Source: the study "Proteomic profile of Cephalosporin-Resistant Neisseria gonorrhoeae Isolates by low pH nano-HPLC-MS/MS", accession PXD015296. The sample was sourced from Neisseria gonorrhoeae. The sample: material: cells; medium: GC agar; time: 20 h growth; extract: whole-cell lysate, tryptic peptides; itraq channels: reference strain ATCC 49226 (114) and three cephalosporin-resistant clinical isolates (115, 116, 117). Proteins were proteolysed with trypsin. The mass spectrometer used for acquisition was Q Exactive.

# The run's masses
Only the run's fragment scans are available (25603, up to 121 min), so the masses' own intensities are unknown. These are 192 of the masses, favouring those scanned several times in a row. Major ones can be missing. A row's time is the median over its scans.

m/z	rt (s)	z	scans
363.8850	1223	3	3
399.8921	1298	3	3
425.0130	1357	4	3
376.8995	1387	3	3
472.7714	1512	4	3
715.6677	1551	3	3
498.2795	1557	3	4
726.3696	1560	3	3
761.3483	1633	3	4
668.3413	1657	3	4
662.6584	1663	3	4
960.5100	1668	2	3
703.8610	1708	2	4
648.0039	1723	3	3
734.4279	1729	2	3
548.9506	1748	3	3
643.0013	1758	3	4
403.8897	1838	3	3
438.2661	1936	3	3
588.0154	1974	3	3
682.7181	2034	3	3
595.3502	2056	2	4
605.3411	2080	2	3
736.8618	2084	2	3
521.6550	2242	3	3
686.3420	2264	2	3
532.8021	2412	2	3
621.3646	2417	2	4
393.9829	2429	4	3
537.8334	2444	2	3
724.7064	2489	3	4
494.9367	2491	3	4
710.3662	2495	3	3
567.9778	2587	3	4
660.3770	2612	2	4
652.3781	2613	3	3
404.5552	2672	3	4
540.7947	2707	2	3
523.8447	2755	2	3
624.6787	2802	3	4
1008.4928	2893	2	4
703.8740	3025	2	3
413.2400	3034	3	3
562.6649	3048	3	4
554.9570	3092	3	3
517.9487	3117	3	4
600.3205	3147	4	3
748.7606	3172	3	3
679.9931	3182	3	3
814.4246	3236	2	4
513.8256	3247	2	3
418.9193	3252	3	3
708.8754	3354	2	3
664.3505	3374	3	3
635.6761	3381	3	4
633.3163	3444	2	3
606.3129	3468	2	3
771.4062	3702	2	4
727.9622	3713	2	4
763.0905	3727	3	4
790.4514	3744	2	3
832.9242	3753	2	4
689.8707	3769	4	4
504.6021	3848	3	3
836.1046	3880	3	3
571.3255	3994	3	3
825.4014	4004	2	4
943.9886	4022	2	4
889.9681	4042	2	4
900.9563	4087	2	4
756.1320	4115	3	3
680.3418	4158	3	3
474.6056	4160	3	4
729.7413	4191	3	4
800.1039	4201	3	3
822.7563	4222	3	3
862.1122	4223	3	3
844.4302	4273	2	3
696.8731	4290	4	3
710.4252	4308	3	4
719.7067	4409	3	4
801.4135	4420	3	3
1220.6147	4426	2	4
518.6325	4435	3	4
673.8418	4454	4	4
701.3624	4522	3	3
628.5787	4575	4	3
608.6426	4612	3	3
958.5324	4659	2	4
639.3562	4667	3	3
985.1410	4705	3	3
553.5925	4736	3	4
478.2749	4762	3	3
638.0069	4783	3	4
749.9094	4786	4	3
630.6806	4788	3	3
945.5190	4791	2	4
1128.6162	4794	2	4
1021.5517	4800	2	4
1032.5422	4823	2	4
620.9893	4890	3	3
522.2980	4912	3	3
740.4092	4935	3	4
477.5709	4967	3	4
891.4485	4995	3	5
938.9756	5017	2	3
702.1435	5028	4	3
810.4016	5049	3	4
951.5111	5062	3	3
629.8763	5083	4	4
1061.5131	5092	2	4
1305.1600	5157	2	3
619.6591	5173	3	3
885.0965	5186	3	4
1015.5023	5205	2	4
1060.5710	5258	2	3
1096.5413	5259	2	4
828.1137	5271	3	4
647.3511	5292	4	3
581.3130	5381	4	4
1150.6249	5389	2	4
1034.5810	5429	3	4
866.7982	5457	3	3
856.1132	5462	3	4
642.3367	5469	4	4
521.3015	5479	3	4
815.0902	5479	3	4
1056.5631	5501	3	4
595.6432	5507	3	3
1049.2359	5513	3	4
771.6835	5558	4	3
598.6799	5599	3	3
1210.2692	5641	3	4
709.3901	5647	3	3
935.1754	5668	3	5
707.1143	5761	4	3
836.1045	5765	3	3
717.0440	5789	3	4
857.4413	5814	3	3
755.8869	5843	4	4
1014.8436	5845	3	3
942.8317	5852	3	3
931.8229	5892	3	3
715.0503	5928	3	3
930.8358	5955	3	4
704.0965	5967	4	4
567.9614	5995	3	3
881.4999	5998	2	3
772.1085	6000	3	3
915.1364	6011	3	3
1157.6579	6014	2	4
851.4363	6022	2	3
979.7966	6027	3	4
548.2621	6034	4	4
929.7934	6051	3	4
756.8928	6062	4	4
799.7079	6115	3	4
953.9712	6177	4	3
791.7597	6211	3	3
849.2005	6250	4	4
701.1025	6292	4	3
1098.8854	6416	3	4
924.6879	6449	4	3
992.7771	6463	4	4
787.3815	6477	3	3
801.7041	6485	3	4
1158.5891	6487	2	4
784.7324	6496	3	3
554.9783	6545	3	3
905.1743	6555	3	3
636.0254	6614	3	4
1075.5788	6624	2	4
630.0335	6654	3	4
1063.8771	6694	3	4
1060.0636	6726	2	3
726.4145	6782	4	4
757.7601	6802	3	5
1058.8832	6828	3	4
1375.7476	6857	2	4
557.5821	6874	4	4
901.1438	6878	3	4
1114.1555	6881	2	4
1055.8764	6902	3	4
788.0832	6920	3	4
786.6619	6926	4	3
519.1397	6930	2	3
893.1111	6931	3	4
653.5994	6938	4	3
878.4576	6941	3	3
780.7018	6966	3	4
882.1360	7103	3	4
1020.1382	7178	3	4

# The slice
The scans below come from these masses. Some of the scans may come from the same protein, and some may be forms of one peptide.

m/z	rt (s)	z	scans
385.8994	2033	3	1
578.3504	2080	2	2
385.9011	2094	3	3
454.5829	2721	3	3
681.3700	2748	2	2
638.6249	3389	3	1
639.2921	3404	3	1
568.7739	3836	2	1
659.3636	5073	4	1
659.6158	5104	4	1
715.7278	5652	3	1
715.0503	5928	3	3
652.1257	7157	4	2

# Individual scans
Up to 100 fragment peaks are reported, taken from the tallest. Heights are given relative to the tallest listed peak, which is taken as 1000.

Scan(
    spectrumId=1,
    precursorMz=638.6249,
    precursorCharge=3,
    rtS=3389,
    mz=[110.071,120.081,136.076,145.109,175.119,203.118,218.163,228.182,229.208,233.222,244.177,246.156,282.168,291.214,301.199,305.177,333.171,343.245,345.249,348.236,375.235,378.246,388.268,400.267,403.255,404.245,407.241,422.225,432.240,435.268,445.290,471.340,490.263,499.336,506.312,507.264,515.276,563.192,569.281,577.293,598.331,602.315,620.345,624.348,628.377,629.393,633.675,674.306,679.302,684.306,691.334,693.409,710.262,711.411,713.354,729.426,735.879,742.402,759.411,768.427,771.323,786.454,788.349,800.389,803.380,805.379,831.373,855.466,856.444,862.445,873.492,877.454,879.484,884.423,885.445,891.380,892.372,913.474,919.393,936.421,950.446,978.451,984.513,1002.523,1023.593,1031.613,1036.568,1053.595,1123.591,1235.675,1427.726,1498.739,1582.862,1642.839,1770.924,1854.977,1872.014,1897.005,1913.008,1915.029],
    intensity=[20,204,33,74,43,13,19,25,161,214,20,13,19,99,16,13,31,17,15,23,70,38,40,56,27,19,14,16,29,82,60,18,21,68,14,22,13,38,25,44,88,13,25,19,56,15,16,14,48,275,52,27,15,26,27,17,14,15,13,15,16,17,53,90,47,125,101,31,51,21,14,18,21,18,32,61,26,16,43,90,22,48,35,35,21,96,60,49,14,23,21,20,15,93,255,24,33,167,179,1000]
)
First choice: [+144.1021]-HGTEDFFMNNSDSIR, 0.99
From: Macrolide export ATP-binding/permease protein MacB (macB, Q5MK06)
Peak annotations: 110.071 imm H; 120.081 imm F; 145.109 tag ion; 175.119 y1; 282.168 b1; 375.235 y3; 422.225 b3-H2O; 490.263 y4; 569.281 b4; 577.293 y5; 674.306 y6-NH3; 684.306 b5; 691.334 y6; 788.349 y13^2; 803.380 a6; 805.379 y7; 831.373 b6; 919.393 y8-NH3; 936.421 y8; 950.446 a7; 978.451 b7

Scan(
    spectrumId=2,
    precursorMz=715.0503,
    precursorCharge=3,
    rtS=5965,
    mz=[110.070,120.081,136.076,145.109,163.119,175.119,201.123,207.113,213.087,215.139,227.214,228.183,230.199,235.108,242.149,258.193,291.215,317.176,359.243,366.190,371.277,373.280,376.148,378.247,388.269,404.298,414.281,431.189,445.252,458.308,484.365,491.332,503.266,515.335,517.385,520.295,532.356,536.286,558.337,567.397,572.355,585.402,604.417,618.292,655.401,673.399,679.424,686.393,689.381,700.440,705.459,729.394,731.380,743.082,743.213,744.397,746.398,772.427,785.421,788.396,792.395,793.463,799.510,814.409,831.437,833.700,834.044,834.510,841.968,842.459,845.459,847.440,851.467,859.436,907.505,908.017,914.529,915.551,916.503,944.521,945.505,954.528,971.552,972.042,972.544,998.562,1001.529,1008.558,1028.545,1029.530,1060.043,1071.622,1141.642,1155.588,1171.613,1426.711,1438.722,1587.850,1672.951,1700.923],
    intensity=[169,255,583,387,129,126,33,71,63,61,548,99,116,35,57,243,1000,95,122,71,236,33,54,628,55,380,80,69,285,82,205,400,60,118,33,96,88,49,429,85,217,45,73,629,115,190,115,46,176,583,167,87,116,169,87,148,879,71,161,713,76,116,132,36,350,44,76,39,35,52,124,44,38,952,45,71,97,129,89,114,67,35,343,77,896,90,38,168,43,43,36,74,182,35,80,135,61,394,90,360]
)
First choice: unidentified

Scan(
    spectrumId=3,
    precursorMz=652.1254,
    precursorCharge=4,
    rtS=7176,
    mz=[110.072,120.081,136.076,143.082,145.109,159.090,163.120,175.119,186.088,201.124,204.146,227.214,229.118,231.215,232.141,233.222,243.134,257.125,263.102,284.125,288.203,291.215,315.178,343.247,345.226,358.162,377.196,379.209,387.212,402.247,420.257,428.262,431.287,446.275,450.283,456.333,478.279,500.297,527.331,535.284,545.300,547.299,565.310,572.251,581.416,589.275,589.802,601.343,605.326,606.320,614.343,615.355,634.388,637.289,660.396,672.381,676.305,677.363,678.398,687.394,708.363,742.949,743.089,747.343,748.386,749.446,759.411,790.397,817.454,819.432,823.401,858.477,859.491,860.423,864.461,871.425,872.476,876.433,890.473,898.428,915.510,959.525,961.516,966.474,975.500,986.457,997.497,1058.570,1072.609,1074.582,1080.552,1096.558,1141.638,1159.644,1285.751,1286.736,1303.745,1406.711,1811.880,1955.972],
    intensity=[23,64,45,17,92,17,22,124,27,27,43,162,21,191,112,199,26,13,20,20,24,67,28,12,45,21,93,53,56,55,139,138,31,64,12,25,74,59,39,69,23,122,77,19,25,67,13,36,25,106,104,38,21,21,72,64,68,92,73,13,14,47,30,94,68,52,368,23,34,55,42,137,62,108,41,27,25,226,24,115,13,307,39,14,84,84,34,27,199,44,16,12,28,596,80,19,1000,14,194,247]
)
First choice: unassigned
Some peaks fit a peptide that may have been co-isolated: [+144.1021]-AYVSLADGQELDLEAAAAAADK[+144.1021]E [z=4] - 379.209 b2; 420.257 y2; 478.279 b3; 535.284 y3; 565.310 b4; 606.320 y4; 677.363 y5; 678.398 b5; 819.432 y7; 864.461 b7; 890.473 y8

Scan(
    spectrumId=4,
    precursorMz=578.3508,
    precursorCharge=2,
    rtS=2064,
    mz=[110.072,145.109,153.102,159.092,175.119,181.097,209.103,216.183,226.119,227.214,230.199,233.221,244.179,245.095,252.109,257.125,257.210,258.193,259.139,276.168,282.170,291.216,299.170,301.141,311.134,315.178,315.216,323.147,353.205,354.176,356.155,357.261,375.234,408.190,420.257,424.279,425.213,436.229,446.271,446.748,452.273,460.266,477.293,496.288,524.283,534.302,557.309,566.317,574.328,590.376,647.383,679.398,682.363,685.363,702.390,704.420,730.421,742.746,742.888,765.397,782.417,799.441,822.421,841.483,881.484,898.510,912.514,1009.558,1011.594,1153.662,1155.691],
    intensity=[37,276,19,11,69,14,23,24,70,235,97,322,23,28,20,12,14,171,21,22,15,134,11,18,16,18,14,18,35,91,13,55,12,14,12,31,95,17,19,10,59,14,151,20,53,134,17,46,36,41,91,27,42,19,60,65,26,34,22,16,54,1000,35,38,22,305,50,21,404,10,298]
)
First choice: [+144.1021]-VAHNIWK[+144.1021], 0.90
From: DUF1132 domain-containing protein (E8M63_11755, A0A1D3G3R6)
Peak annotations: 110.072 imm H; 145.109 tag ion; 159.092 imm W; 216.183 a1; 244.179 b1; 291.216 y1; 315.216 b2; 424.279 a3; 452.273 b3; 460.266 y2-NH3; 477.293 y2; 566.317 b4; 590.376 y3; 679.398 b5; 704.420 y4; 841.483 y5; 912.514 y6; 1155.691 precursor

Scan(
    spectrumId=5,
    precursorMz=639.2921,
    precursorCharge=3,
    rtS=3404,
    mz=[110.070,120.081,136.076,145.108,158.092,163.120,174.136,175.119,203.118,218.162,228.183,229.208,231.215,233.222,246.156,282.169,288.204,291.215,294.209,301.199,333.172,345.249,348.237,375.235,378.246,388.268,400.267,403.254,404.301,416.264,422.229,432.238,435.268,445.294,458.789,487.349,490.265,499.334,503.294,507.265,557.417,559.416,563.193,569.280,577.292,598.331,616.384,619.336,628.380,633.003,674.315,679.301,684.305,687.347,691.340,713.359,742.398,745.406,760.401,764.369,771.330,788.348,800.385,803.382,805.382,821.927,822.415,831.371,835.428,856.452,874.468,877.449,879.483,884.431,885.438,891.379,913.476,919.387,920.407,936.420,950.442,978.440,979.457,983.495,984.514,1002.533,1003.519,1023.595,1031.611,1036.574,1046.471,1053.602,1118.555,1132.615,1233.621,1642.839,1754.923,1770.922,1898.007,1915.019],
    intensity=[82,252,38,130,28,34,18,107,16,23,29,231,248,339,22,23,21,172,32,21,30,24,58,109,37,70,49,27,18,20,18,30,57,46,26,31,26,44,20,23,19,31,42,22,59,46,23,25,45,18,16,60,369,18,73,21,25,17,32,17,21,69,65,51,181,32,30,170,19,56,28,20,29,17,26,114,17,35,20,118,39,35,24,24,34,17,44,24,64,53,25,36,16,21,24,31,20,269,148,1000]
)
First choice: [+144.1021]-HGTEDFFMNNSDSIR as its M+2 isotope, 0.99
From: Macrolide export ATP-binding/permease protein MacB (macB, Q5MK06)
Peak annotations: 110.070 imm H; 120.081 imm F; 145.108 tag ion; 158.092 y1-NH3; 175.119 y1; 282.169 b1; 288.204 y2; 375.235 y3; 422.229 b3-H2O; 490.265 y4; 569.280 b4; 577.292 y5; 674.315 y6-NH3; 684.305 b5; 691.340 y6; 788.348 y13^2; 803.382 a6; 805.382 y7; 831.371 b6; 919.387 y8-NH3; 936.420 y8; 978.440 b7

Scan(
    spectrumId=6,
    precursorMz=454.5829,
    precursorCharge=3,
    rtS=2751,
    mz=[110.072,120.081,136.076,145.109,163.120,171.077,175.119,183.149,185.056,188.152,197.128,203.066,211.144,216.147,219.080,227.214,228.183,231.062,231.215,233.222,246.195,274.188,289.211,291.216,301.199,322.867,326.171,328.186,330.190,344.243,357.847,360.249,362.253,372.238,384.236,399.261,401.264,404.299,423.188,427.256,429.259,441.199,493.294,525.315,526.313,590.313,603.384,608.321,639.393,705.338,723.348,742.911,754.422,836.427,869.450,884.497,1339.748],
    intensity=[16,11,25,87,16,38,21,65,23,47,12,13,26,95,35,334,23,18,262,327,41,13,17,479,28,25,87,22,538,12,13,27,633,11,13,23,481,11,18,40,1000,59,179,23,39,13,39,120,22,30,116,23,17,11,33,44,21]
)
First choice: [+144.1021]-ANVPLDDMAK[+144.1021], 0.99
From: Predicted 3'-5' exonuclease PolB-like domain-containing protein (ESCNG_220036, A0AB74EQJ5)
Peak annotations: 145.109 tag ion; 183.149 internal PL-CO; 188.152 a1; 197.128 internal VP; 203.066 internal DD-CO; 211.144 internal PL; 216.147 b1; 231.062 internal DD; 274.188 y1-NH3; 291.216 y1; 326.171 internal PLD; 330.190 b2; 344.243 y2-H2O; 362.253 y2; 401.264 a3; 429.259 b3; 441.199 internal PLDD; 493.294 y3; 526.313 b4; 590.313 y4-H2O; 608.321 y4; 639.393 b5; 705.338 y5-H2O; 723.348 y5; 754.422 b6; 836.427 y6; 869.450 b7

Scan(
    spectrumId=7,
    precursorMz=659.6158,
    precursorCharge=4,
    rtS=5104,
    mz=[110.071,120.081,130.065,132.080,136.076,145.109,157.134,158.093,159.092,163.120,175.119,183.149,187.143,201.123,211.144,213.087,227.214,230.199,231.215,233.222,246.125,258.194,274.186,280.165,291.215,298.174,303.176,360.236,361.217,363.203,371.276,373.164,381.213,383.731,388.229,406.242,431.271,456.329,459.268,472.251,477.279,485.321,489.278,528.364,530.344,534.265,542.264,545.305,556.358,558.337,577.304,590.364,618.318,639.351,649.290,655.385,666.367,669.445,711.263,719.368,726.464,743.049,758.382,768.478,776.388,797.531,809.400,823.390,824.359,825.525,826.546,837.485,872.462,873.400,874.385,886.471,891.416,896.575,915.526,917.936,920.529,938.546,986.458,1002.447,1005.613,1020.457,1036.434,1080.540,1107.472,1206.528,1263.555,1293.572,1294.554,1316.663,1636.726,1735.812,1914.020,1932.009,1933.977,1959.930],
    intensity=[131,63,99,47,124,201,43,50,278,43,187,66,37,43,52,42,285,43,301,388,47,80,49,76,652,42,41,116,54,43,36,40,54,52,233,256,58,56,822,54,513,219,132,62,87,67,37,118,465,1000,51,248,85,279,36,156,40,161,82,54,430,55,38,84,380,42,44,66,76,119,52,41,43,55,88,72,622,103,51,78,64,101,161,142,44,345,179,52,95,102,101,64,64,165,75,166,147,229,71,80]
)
First choice: [+144.1021]-LLNALGVAPDLHADGTGGDILADK[+144.1021] as its M+1 isotope, 0.99
From: DNA repair protein RecO (recO, Q9ZHY2)
Peak annotations: 110.071 imm H; 145.109 tag ion; 230.199 a1; 258.194 b1; 274.186 y1-NH3; 291.215 y1; 371.276 b2; 388.229 y2-H2O; 406.242 y2; 459.268 y3-H2O; 477.279 y3; 485.321 b3; 528.364 a4; 534.265 internal PDLHA; 556.358 b4; 590.364 y4; 649.290 internal PDLHAD; 669.445 b5; 726.464 b6; 825.525 b7; 896.575 b8; 1932.009 b19

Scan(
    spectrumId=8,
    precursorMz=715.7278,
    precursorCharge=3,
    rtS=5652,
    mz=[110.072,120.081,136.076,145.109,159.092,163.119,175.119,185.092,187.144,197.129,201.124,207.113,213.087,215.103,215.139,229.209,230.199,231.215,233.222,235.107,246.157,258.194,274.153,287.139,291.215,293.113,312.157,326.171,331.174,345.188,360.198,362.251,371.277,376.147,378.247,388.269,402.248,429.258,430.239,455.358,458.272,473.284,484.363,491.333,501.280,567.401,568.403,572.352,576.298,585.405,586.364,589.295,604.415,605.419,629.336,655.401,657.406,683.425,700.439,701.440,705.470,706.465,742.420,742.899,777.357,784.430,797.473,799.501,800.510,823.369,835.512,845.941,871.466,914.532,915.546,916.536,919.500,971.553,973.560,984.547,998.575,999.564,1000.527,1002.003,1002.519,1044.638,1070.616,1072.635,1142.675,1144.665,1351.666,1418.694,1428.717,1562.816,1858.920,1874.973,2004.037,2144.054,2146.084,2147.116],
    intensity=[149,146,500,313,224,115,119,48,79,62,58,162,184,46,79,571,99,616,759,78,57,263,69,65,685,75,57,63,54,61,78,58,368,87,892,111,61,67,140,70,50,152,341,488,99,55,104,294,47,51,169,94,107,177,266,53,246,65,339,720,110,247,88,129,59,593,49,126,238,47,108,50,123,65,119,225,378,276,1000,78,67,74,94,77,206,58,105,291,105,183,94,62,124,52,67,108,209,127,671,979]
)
First choice: [+144.1021]-NTILAFDIETVPDVQGIR, 0.90
From: Predicted 3'-5' exonuclease PolB-like domain-containing protein (ESCNG_220036, A0AB74EQJ5)
Peak annotations: 120.081 imm F; 145.109 tag ion; 175.119 y1; 360.198 b2; 473.284 b3; 572.352 y5; 586.364 b4; 657.406 b5; 784.430 y7; 919.500 b7; 984.547 y9

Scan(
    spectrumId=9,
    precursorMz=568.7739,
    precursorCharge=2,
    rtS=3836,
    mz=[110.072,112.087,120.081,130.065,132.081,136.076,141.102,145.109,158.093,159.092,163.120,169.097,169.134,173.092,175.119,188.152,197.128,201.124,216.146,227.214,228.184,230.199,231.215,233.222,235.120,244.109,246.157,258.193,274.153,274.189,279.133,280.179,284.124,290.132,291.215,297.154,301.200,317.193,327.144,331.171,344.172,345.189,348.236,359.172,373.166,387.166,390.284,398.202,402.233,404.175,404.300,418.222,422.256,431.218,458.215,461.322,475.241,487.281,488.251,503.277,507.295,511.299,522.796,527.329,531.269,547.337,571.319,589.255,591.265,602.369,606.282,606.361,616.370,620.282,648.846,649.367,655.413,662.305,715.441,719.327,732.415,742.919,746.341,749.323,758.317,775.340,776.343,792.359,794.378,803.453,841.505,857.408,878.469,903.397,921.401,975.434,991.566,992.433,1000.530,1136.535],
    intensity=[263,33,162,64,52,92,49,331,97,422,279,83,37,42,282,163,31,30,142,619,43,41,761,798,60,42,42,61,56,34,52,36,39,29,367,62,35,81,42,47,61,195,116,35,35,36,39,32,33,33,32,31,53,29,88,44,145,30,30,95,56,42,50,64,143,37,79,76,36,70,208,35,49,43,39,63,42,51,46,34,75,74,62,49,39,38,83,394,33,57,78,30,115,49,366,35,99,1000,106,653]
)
First choice: [+144.1021]-AEWMGGWR, 0.99
From: DNA repair protein RecO (recO, Q9ZHY2)
Peak annotations: 112.087 imm R-NH3; 145.109 tag ion; 158.093 y1-NH3; 159.092 imm W; 175.119 y1; 188.152 a1; 216.146 b1; 317.193 a2; 344.172 y2-NH3; 345.189 b2; 418.222 y3; 458.215 y4-NH3; 475.241 y4; 503.277 a3; 531.269 b3; 589.255 y5-NH3; 606.282 y5; 662.305 b4; 719.327 b5; 775.340 y6-NH3; 776.343 b6; 792.359 y6; 903.397 y7-H2O; 921.401 y7; 1136.535 precursor

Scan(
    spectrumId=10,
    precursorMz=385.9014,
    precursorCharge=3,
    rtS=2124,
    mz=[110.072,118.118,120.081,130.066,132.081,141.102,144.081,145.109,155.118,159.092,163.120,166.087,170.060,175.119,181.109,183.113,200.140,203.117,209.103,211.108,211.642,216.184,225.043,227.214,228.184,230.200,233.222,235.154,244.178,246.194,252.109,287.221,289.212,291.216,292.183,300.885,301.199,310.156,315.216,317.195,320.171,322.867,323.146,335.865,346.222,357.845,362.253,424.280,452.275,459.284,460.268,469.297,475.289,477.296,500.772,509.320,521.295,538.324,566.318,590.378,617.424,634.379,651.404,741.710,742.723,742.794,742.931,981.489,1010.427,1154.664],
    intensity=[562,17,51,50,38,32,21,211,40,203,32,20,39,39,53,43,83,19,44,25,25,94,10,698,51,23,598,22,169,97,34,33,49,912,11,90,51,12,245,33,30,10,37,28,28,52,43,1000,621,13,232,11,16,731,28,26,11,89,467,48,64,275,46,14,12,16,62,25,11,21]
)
Same neutral mass as scan 4, at another charge. Recurring here: scan 4's b1, b2, b3, b4, y1, y2 and y3.
First choice: [+144.1021]-VAHNIWK[+144.1021], 0.99
From: DUF1132 domain-containing protein (E8M63_11755, A0A1D3G3R6)
Peak annotations: 110.072 imm H; 145.109 tag ion; 159.092 imm W; 181.109 internal AH-CO; 209.103 internal AH; 216.184 a1; 244.178 b1; 252.109 internal HN; 287.221 a2; 291.216 y1; 315.216 b2; 323.146 internal AHN; 424.280 a3; 452.275 b3; 459.284 y2-H2O; 460.268 y2-NH3; 477.296 y2; 538.324 a4; 566.318 b4; 590.378 y3

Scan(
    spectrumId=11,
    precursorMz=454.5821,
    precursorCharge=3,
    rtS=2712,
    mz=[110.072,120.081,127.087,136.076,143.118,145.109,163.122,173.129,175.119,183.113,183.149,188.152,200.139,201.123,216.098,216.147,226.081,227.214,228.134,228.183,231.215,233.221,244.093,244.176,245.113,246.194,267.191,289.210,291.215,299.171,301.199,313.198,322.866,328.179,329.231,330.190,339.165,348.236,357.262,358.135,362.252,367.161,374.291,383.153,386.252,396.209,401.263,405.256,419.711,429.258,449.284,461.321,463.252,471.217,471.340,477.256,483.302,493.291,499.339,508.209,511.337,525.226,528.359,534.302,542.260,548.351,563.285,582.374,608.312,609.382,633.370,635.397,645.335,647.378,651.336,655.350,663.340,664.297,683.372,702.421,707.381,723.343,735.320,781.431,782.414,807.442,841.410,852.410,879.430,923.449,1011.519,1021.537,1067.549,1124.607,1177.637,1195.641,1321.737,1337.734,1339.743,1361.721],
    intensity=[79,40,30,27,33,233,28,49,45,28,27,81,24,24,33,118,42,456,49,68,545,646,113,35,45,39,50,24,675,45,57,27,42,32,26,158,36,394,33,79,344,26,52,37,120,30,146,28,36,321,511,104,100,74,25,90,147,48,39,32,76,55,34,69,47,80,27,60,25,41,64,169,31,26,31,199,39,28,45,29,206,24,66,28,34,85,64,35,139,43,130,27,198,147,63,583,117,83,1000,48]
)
Same precursor as scan 6. The peaks in common include that scan's b1, b2, b3, y1, y2, y3, y4 and y5.
First choice: [+144.1021]-ANVPLDDMAK[+144.1021], 0.99
From: Predicted 3'-5' exonuclease PolB-like domain-containing protein (ESCNG_220036, A0AB74EQJ5)
Peak annotations: 145.109 tag ion; 188.152 a1; 216.147 b1; 291.215 y1; 330.190 b2; 362.252 y2; 401.263 a3; 429.258 b3; 493.291 y3; 608.312 y4; 723.343 y5

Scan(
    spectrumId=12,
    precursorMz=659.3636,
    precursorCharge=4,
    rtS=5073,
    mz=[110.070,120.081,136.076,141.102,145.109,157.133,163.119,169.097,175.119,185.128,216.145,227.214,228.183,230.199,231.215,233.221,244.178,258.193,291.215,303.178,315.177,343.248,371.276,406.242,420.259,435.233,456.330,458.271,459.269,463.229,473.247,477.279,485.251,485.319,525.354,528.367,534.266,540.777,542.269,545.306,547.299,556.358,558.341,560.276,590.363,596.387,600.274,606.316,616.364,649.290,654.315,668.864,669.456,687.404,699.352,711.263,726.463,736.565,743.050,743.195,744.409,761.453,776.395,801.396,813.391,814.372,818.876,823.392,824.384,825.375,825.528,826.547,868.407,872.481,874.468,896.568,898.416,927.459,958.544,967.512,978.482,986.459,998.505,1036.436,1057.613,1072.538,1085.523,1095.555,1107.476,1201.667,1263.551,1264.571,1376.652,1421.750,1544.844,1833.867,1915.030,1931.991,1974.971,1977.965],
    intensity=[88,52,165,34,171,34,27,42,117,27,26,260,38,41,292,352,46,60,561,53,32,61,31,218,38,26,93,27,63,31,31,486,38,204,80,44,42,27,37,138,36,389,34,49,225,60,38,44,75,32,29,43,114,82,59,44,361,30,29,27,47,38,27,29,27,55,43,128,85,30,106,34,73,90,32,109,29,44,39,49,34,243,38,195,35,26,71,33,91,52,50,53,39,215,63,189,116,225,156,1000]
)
First choice: [+144.1021]-LLNALGVAPDLHADGTGGDILADK[+144.1021], 0.99
From: DNA repair protein RecO (recO, Q9ZHY2)
Peak annotations: 110.070 imm H; 145.109 tag ion; 230.199 a1; 258.193 b1; 291.215 y1; 371.276 b2; 406.242 y2; 459.269 y3-H2O; 463.229 internal PDLH; 477.279 y3; 485.319 b3; 534.266 internal PDLHA; 556.358 b4; 590.363 y4; 649.290 internal PDLHAD; 726.463 b6; 825.528 b7; 896.568 b8; 1544.844 b14; 1931.991 b19
Probably co-isolated: [+144.1021]-ISPDK[+144.1021]EVSGYGIPAIDVNFYR [z=4] - 175.119 y1; 485.251 y3; 813.391 y6; 958.544 b6; 1057.613 b7; 1201.667 b9; 1421.750 b11

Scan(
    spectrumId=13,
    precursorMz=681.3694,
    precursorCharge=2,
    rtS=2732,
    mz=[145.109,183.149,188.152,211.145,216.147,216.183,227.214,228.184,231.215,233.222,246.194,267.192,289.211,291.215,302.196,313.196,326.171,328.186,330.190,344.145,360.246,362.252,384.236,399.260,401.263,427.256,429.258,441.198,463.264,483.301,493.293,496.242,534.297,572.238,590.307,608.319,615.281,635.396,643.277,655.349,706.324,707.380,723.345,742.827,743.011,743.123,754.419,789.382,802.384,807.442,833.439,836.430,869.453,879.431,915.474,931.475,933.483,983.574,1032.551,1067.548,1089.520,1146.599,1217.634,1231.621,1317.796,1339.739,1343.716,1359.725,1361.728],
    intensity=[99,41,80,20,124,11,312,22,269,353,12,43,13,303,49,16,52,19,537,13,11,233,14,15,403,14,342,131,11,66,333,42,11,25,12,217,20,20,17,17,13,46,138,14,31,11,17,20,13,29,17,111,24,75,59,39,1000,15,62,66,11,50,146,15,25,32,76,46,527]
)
The same neutral mass as scan 11, in a different charge state and at about the same time. Recurring here: that scan's b1, b2, b3, y1, y2, y3, y4 and y5.
First choice: [+144.1021]-ANVPLDDMAK[+144.1021], 0.99
From: Predicted 3'-5' exonuclease PolB-like domain-containing protein (ESCNG_220036, A0AB74EQJ5)
Peak annotations: 145.109 tag ion; 183.149 internal PL-CO; 188.152 a1; 211.145 internal PL; 216.147 b1; 291.215 y1; 302.196 a2; 326.171 internal PLD; 330.190 b2; 344.145 internal LDD; 362.252 y2; 401.263 a3; 429.258 b3; 441.198 internal PLDD; 493.293 y3; 572.238 internal PLDDM; 590.307 y4-H2O; 608.319 y4; 643.277 internal PLDDMA; 706.324 y5-NH3; 723.345 y5; 754.419 b6; 836.430 y6; 869.453 b7; 915.474 y7-H2O; 933.483 y7; 1032.551 y8; 1146.599 y9; 1361.728 precursor

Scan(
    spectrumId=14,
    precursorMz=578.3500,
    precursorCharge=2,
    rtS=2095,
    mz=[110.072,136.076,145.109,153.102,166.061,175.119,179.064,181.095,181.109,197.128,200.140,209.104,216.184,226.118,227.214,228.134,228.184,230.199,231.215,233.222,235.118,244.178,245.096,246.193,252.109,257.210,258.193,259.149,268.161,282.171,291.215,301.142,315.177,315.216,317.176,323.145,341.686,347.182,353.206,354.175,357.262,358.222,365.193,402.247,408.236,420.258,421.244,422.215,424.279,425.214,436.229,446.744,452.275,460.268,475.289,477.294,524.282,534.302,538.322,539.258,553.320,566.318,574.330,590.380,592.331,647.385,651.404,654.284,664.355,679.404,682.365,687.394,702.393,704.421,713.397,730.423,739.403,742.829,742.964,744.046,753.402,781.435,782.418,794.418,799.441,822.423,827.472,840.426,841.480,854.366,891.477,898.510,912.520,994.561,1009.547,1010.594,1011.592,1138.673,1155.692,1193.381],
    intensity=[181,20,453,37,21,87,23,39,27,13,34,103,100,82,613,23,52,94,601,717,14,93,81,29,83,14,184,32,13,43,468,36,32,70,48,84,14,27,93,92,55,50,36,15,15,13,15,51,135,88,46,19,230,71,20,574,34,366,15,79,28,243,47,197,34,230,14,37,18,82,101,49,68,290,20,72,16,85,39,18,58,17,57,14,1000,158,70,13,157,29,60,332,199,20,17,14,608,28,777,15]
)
Same precursor as scan 4. Shared peaks include that scan's b4, b5, y1, y2, y3, y4, y5 and y6.
First choice: [+144.1021]-VAHNIWK[+144.1021], 0.99
From: DUF1132 domain-containing protein (E8M63_11755, A0A1D3G3R6)
Peak annotations: 110.072 imm H; 145.109 tag ion; 216.184 a1; 244.178 b1; 291.215 y1; 315.216 b2; 323.145 internal AHN; 365.193 internal HNI; 421.244 y5^2; 424.279 a3; 436.229 internal AHNI; 452.275 b3; 460.268 y2-NH3; 477.294 y2; 538.322 a4; 566.318 b4; 590.380 y3; 651.404 a5; 679.404 b5; 687.394 y4-NH3; 704.421 y4; 841.480 y5; 912.520 y6; 1155.692 precursor

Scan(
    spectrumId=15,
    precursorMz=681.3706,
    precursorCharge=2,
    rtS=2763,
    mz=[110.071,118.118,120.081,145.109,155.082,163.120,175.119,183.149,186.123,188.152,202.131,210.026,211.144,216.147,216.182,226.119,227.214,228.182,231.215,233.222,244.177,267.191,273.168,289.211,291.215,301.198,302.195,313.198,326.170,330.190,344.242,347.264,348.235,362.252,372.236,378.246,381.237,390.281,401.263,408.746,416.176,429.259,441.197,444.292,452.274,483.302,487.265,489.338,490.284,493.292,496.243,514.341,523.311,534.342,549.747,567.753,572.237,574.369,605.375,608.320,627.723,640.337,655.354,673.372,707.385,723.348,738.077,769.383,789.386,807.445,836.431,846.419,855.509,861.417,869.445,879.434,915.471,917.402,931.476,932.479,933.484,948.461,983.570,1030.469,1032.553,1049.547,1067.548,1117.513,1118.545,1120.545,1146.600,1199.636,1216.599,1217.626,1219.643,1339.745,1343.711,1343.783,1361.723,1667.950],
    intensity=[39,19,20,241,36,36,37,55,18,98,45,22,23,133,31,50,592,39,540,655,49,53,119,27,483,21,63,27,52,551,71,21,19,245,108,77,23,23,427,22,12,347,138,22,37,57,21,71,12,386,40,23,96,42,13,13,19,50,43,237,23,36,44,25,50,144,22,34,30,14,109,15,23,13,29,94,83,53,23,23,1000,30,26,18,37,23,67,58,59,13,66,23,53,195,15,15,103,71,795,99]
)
The same neutral mass as scan 6, in a different charge state and at about the same time. The peaks in common include scan 6's b3, b7, y1, y2, y3, y4, y5 and y6.
First choice: [+144.1021]-ANVPLDDMAK[+144.1021], 0.99
From: Predicted 3'-5' exonuclease PolB-like domain-containing protein (ESCNG_220036, A0AB74EQJ5)
Peak annotations: 145.109 tag ion; 183.149 internal PL-CO; 188.152 a1; 211.144 internal PL; 216.147 b1; 291.215 y1; 302.195 a2; 326.170 internal PLD; 330.190 b2; 344.242 y2-H2O; 362.252 y2; 401.263 a3; 429.259 b3; 441.197 internal PLDD; 493.292 y3; 572.237 internal PLDDM; 608.320 y4; 723.348 y5; 836.431 y6; 869.445 b7; 915.471 y7-H2O; 933.484 y7; 1032.553 y8; 1146.600 y9
Probably co-isolated: [+144.1021]-GAVPGAVNSDVVVRPSVK[+144.1021] [z=3] - 273.168 b2; 372.236 b3; 390.281 y2; 574.369 y4; 1343.783 y11; 1667.950 y15

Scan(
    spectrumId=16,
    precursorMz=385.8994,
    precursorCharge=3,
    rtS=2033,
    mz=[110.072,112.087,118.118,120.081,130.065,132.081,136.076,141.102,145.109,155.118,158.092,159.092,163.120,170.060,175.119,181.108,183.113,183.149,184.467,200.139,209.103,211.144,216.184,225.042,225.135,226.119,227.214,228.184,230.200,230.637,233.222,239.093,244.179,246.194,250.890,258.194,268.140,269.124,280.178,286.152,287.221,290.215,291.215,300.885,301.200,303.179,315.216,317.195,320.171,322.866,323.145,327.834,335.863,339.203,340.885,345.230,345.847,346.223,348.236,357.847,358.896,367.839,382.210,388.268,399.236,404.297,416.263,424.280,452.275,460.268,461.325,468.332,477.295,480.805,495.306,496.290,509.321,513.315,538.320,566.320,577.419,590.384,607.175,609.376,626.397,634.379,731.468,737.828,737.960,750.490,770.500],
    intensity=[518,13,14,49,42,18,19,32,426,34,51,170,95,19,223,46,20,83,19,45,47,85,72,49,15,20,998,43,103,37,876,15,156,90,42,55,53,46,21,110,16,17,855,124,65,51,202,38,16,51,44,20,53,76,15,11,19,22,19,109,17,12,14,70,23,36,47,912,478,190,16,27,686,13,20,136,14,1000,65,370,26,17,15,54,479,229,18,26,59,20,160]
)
Same precursor as scan 10, but 2 min earlier. The peaks in common include that scan's b1, b2, b3, b4, y1, y2 and y3.
First choice: [+144.1021]-VAHNIWK[+144.1021], 0.99
From: DUF1132 domain-containing protein (E8M63_11755, A0A1D3G3R6)
Peak annotations: 110.072 imm H; 145.109 tag ion; 159.092 imm W; 216.184 a1; 230.637 y2-NH3^2; 244.179 b1; 287.221 a2; 291.215 y1; 315.216 b2; 323.145 internal AHN; 424.280 a3; 452.275 b3; 460.268 y2-NH3; 477.295 y2; 538.320 a4; 566.320 b4; 590.384 y3

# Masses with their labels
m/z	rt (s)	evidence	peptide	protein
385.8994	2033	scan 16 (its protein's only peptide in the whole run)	[+144.1021]-VAHNIWK[+144.1021]	DUF1132 domain-containing protein (A0A1D3G3R6) (rests on one peptide)
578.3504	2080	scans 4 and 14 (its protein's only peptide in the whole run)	[+144.1021]-VAHNIWK[+144.1021]	DUF1132 domain-containing protein (A0A1D3G3R6) (rests on one peptide)
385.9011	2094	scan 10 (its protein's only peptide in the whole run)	[+144.1021]-VAHNIWK[+144.1021]	DUF1132 domain-containing protein (A0A1D3G3R6) (rests on one peptide)
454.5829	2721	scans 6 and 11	[+144.1021]-ANVPLDDMAK[+144.1021]	Predicted 3'-5' exonuclease PolB-like domain-containing protein (A0AB74EQJ5)
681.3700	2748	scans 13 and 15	[+144.1021]-ANVPLDDMAK[+144.1021]	Predicted 3'-5' exonuclease PolB-like domain-containing protein (A0AB74EQJ5)
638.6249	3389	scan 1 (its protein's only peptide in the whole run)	[+144.1021]-HGTEDFFMNNSDSIR	macB (rests on one peptide)
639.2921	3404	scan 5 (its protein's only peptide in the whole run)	[+144.1021]-HGTEDFFMNNSDSIR as its M+2 isotope	macB (rests on one peptide)
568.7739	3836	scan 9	[+144.1021]-AEWMGGWR	recO
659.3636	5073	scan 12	[+144.1021]-LLNALGVAPDLHADGTGGDILADK[+144.1021]	recO
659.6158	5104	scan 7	[+144.1021]-LLNALGVAPDLHADGTGGDILADK[+144.1021] as its M+1 isotope	recO
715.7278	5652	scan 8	[+144.1021]-NTILAFDIETVPDVQGIR	Predicted 3'-5' exonuclease PolB-like domain-containing protein (A0AB74EQJ5)
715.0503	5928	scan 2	unknown	-
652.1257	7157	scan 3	unknown	-

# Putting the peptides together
- Scans 6, 8, 11, 13 and 15: 2 peptides of Predicted 3'-5' exonuclease PolB-like domain-containing protein (ESCNG_220036, A0AB74EQJ5). These scans cover residues 7-24 and 174-183 of its 269 residues.
- Scans 7, 9 and 12: 2 peptides of DNA repair protein RecO (recO, Q9ZHY2). These scans cover residues 76-83 and 141-164 of its 247 residues.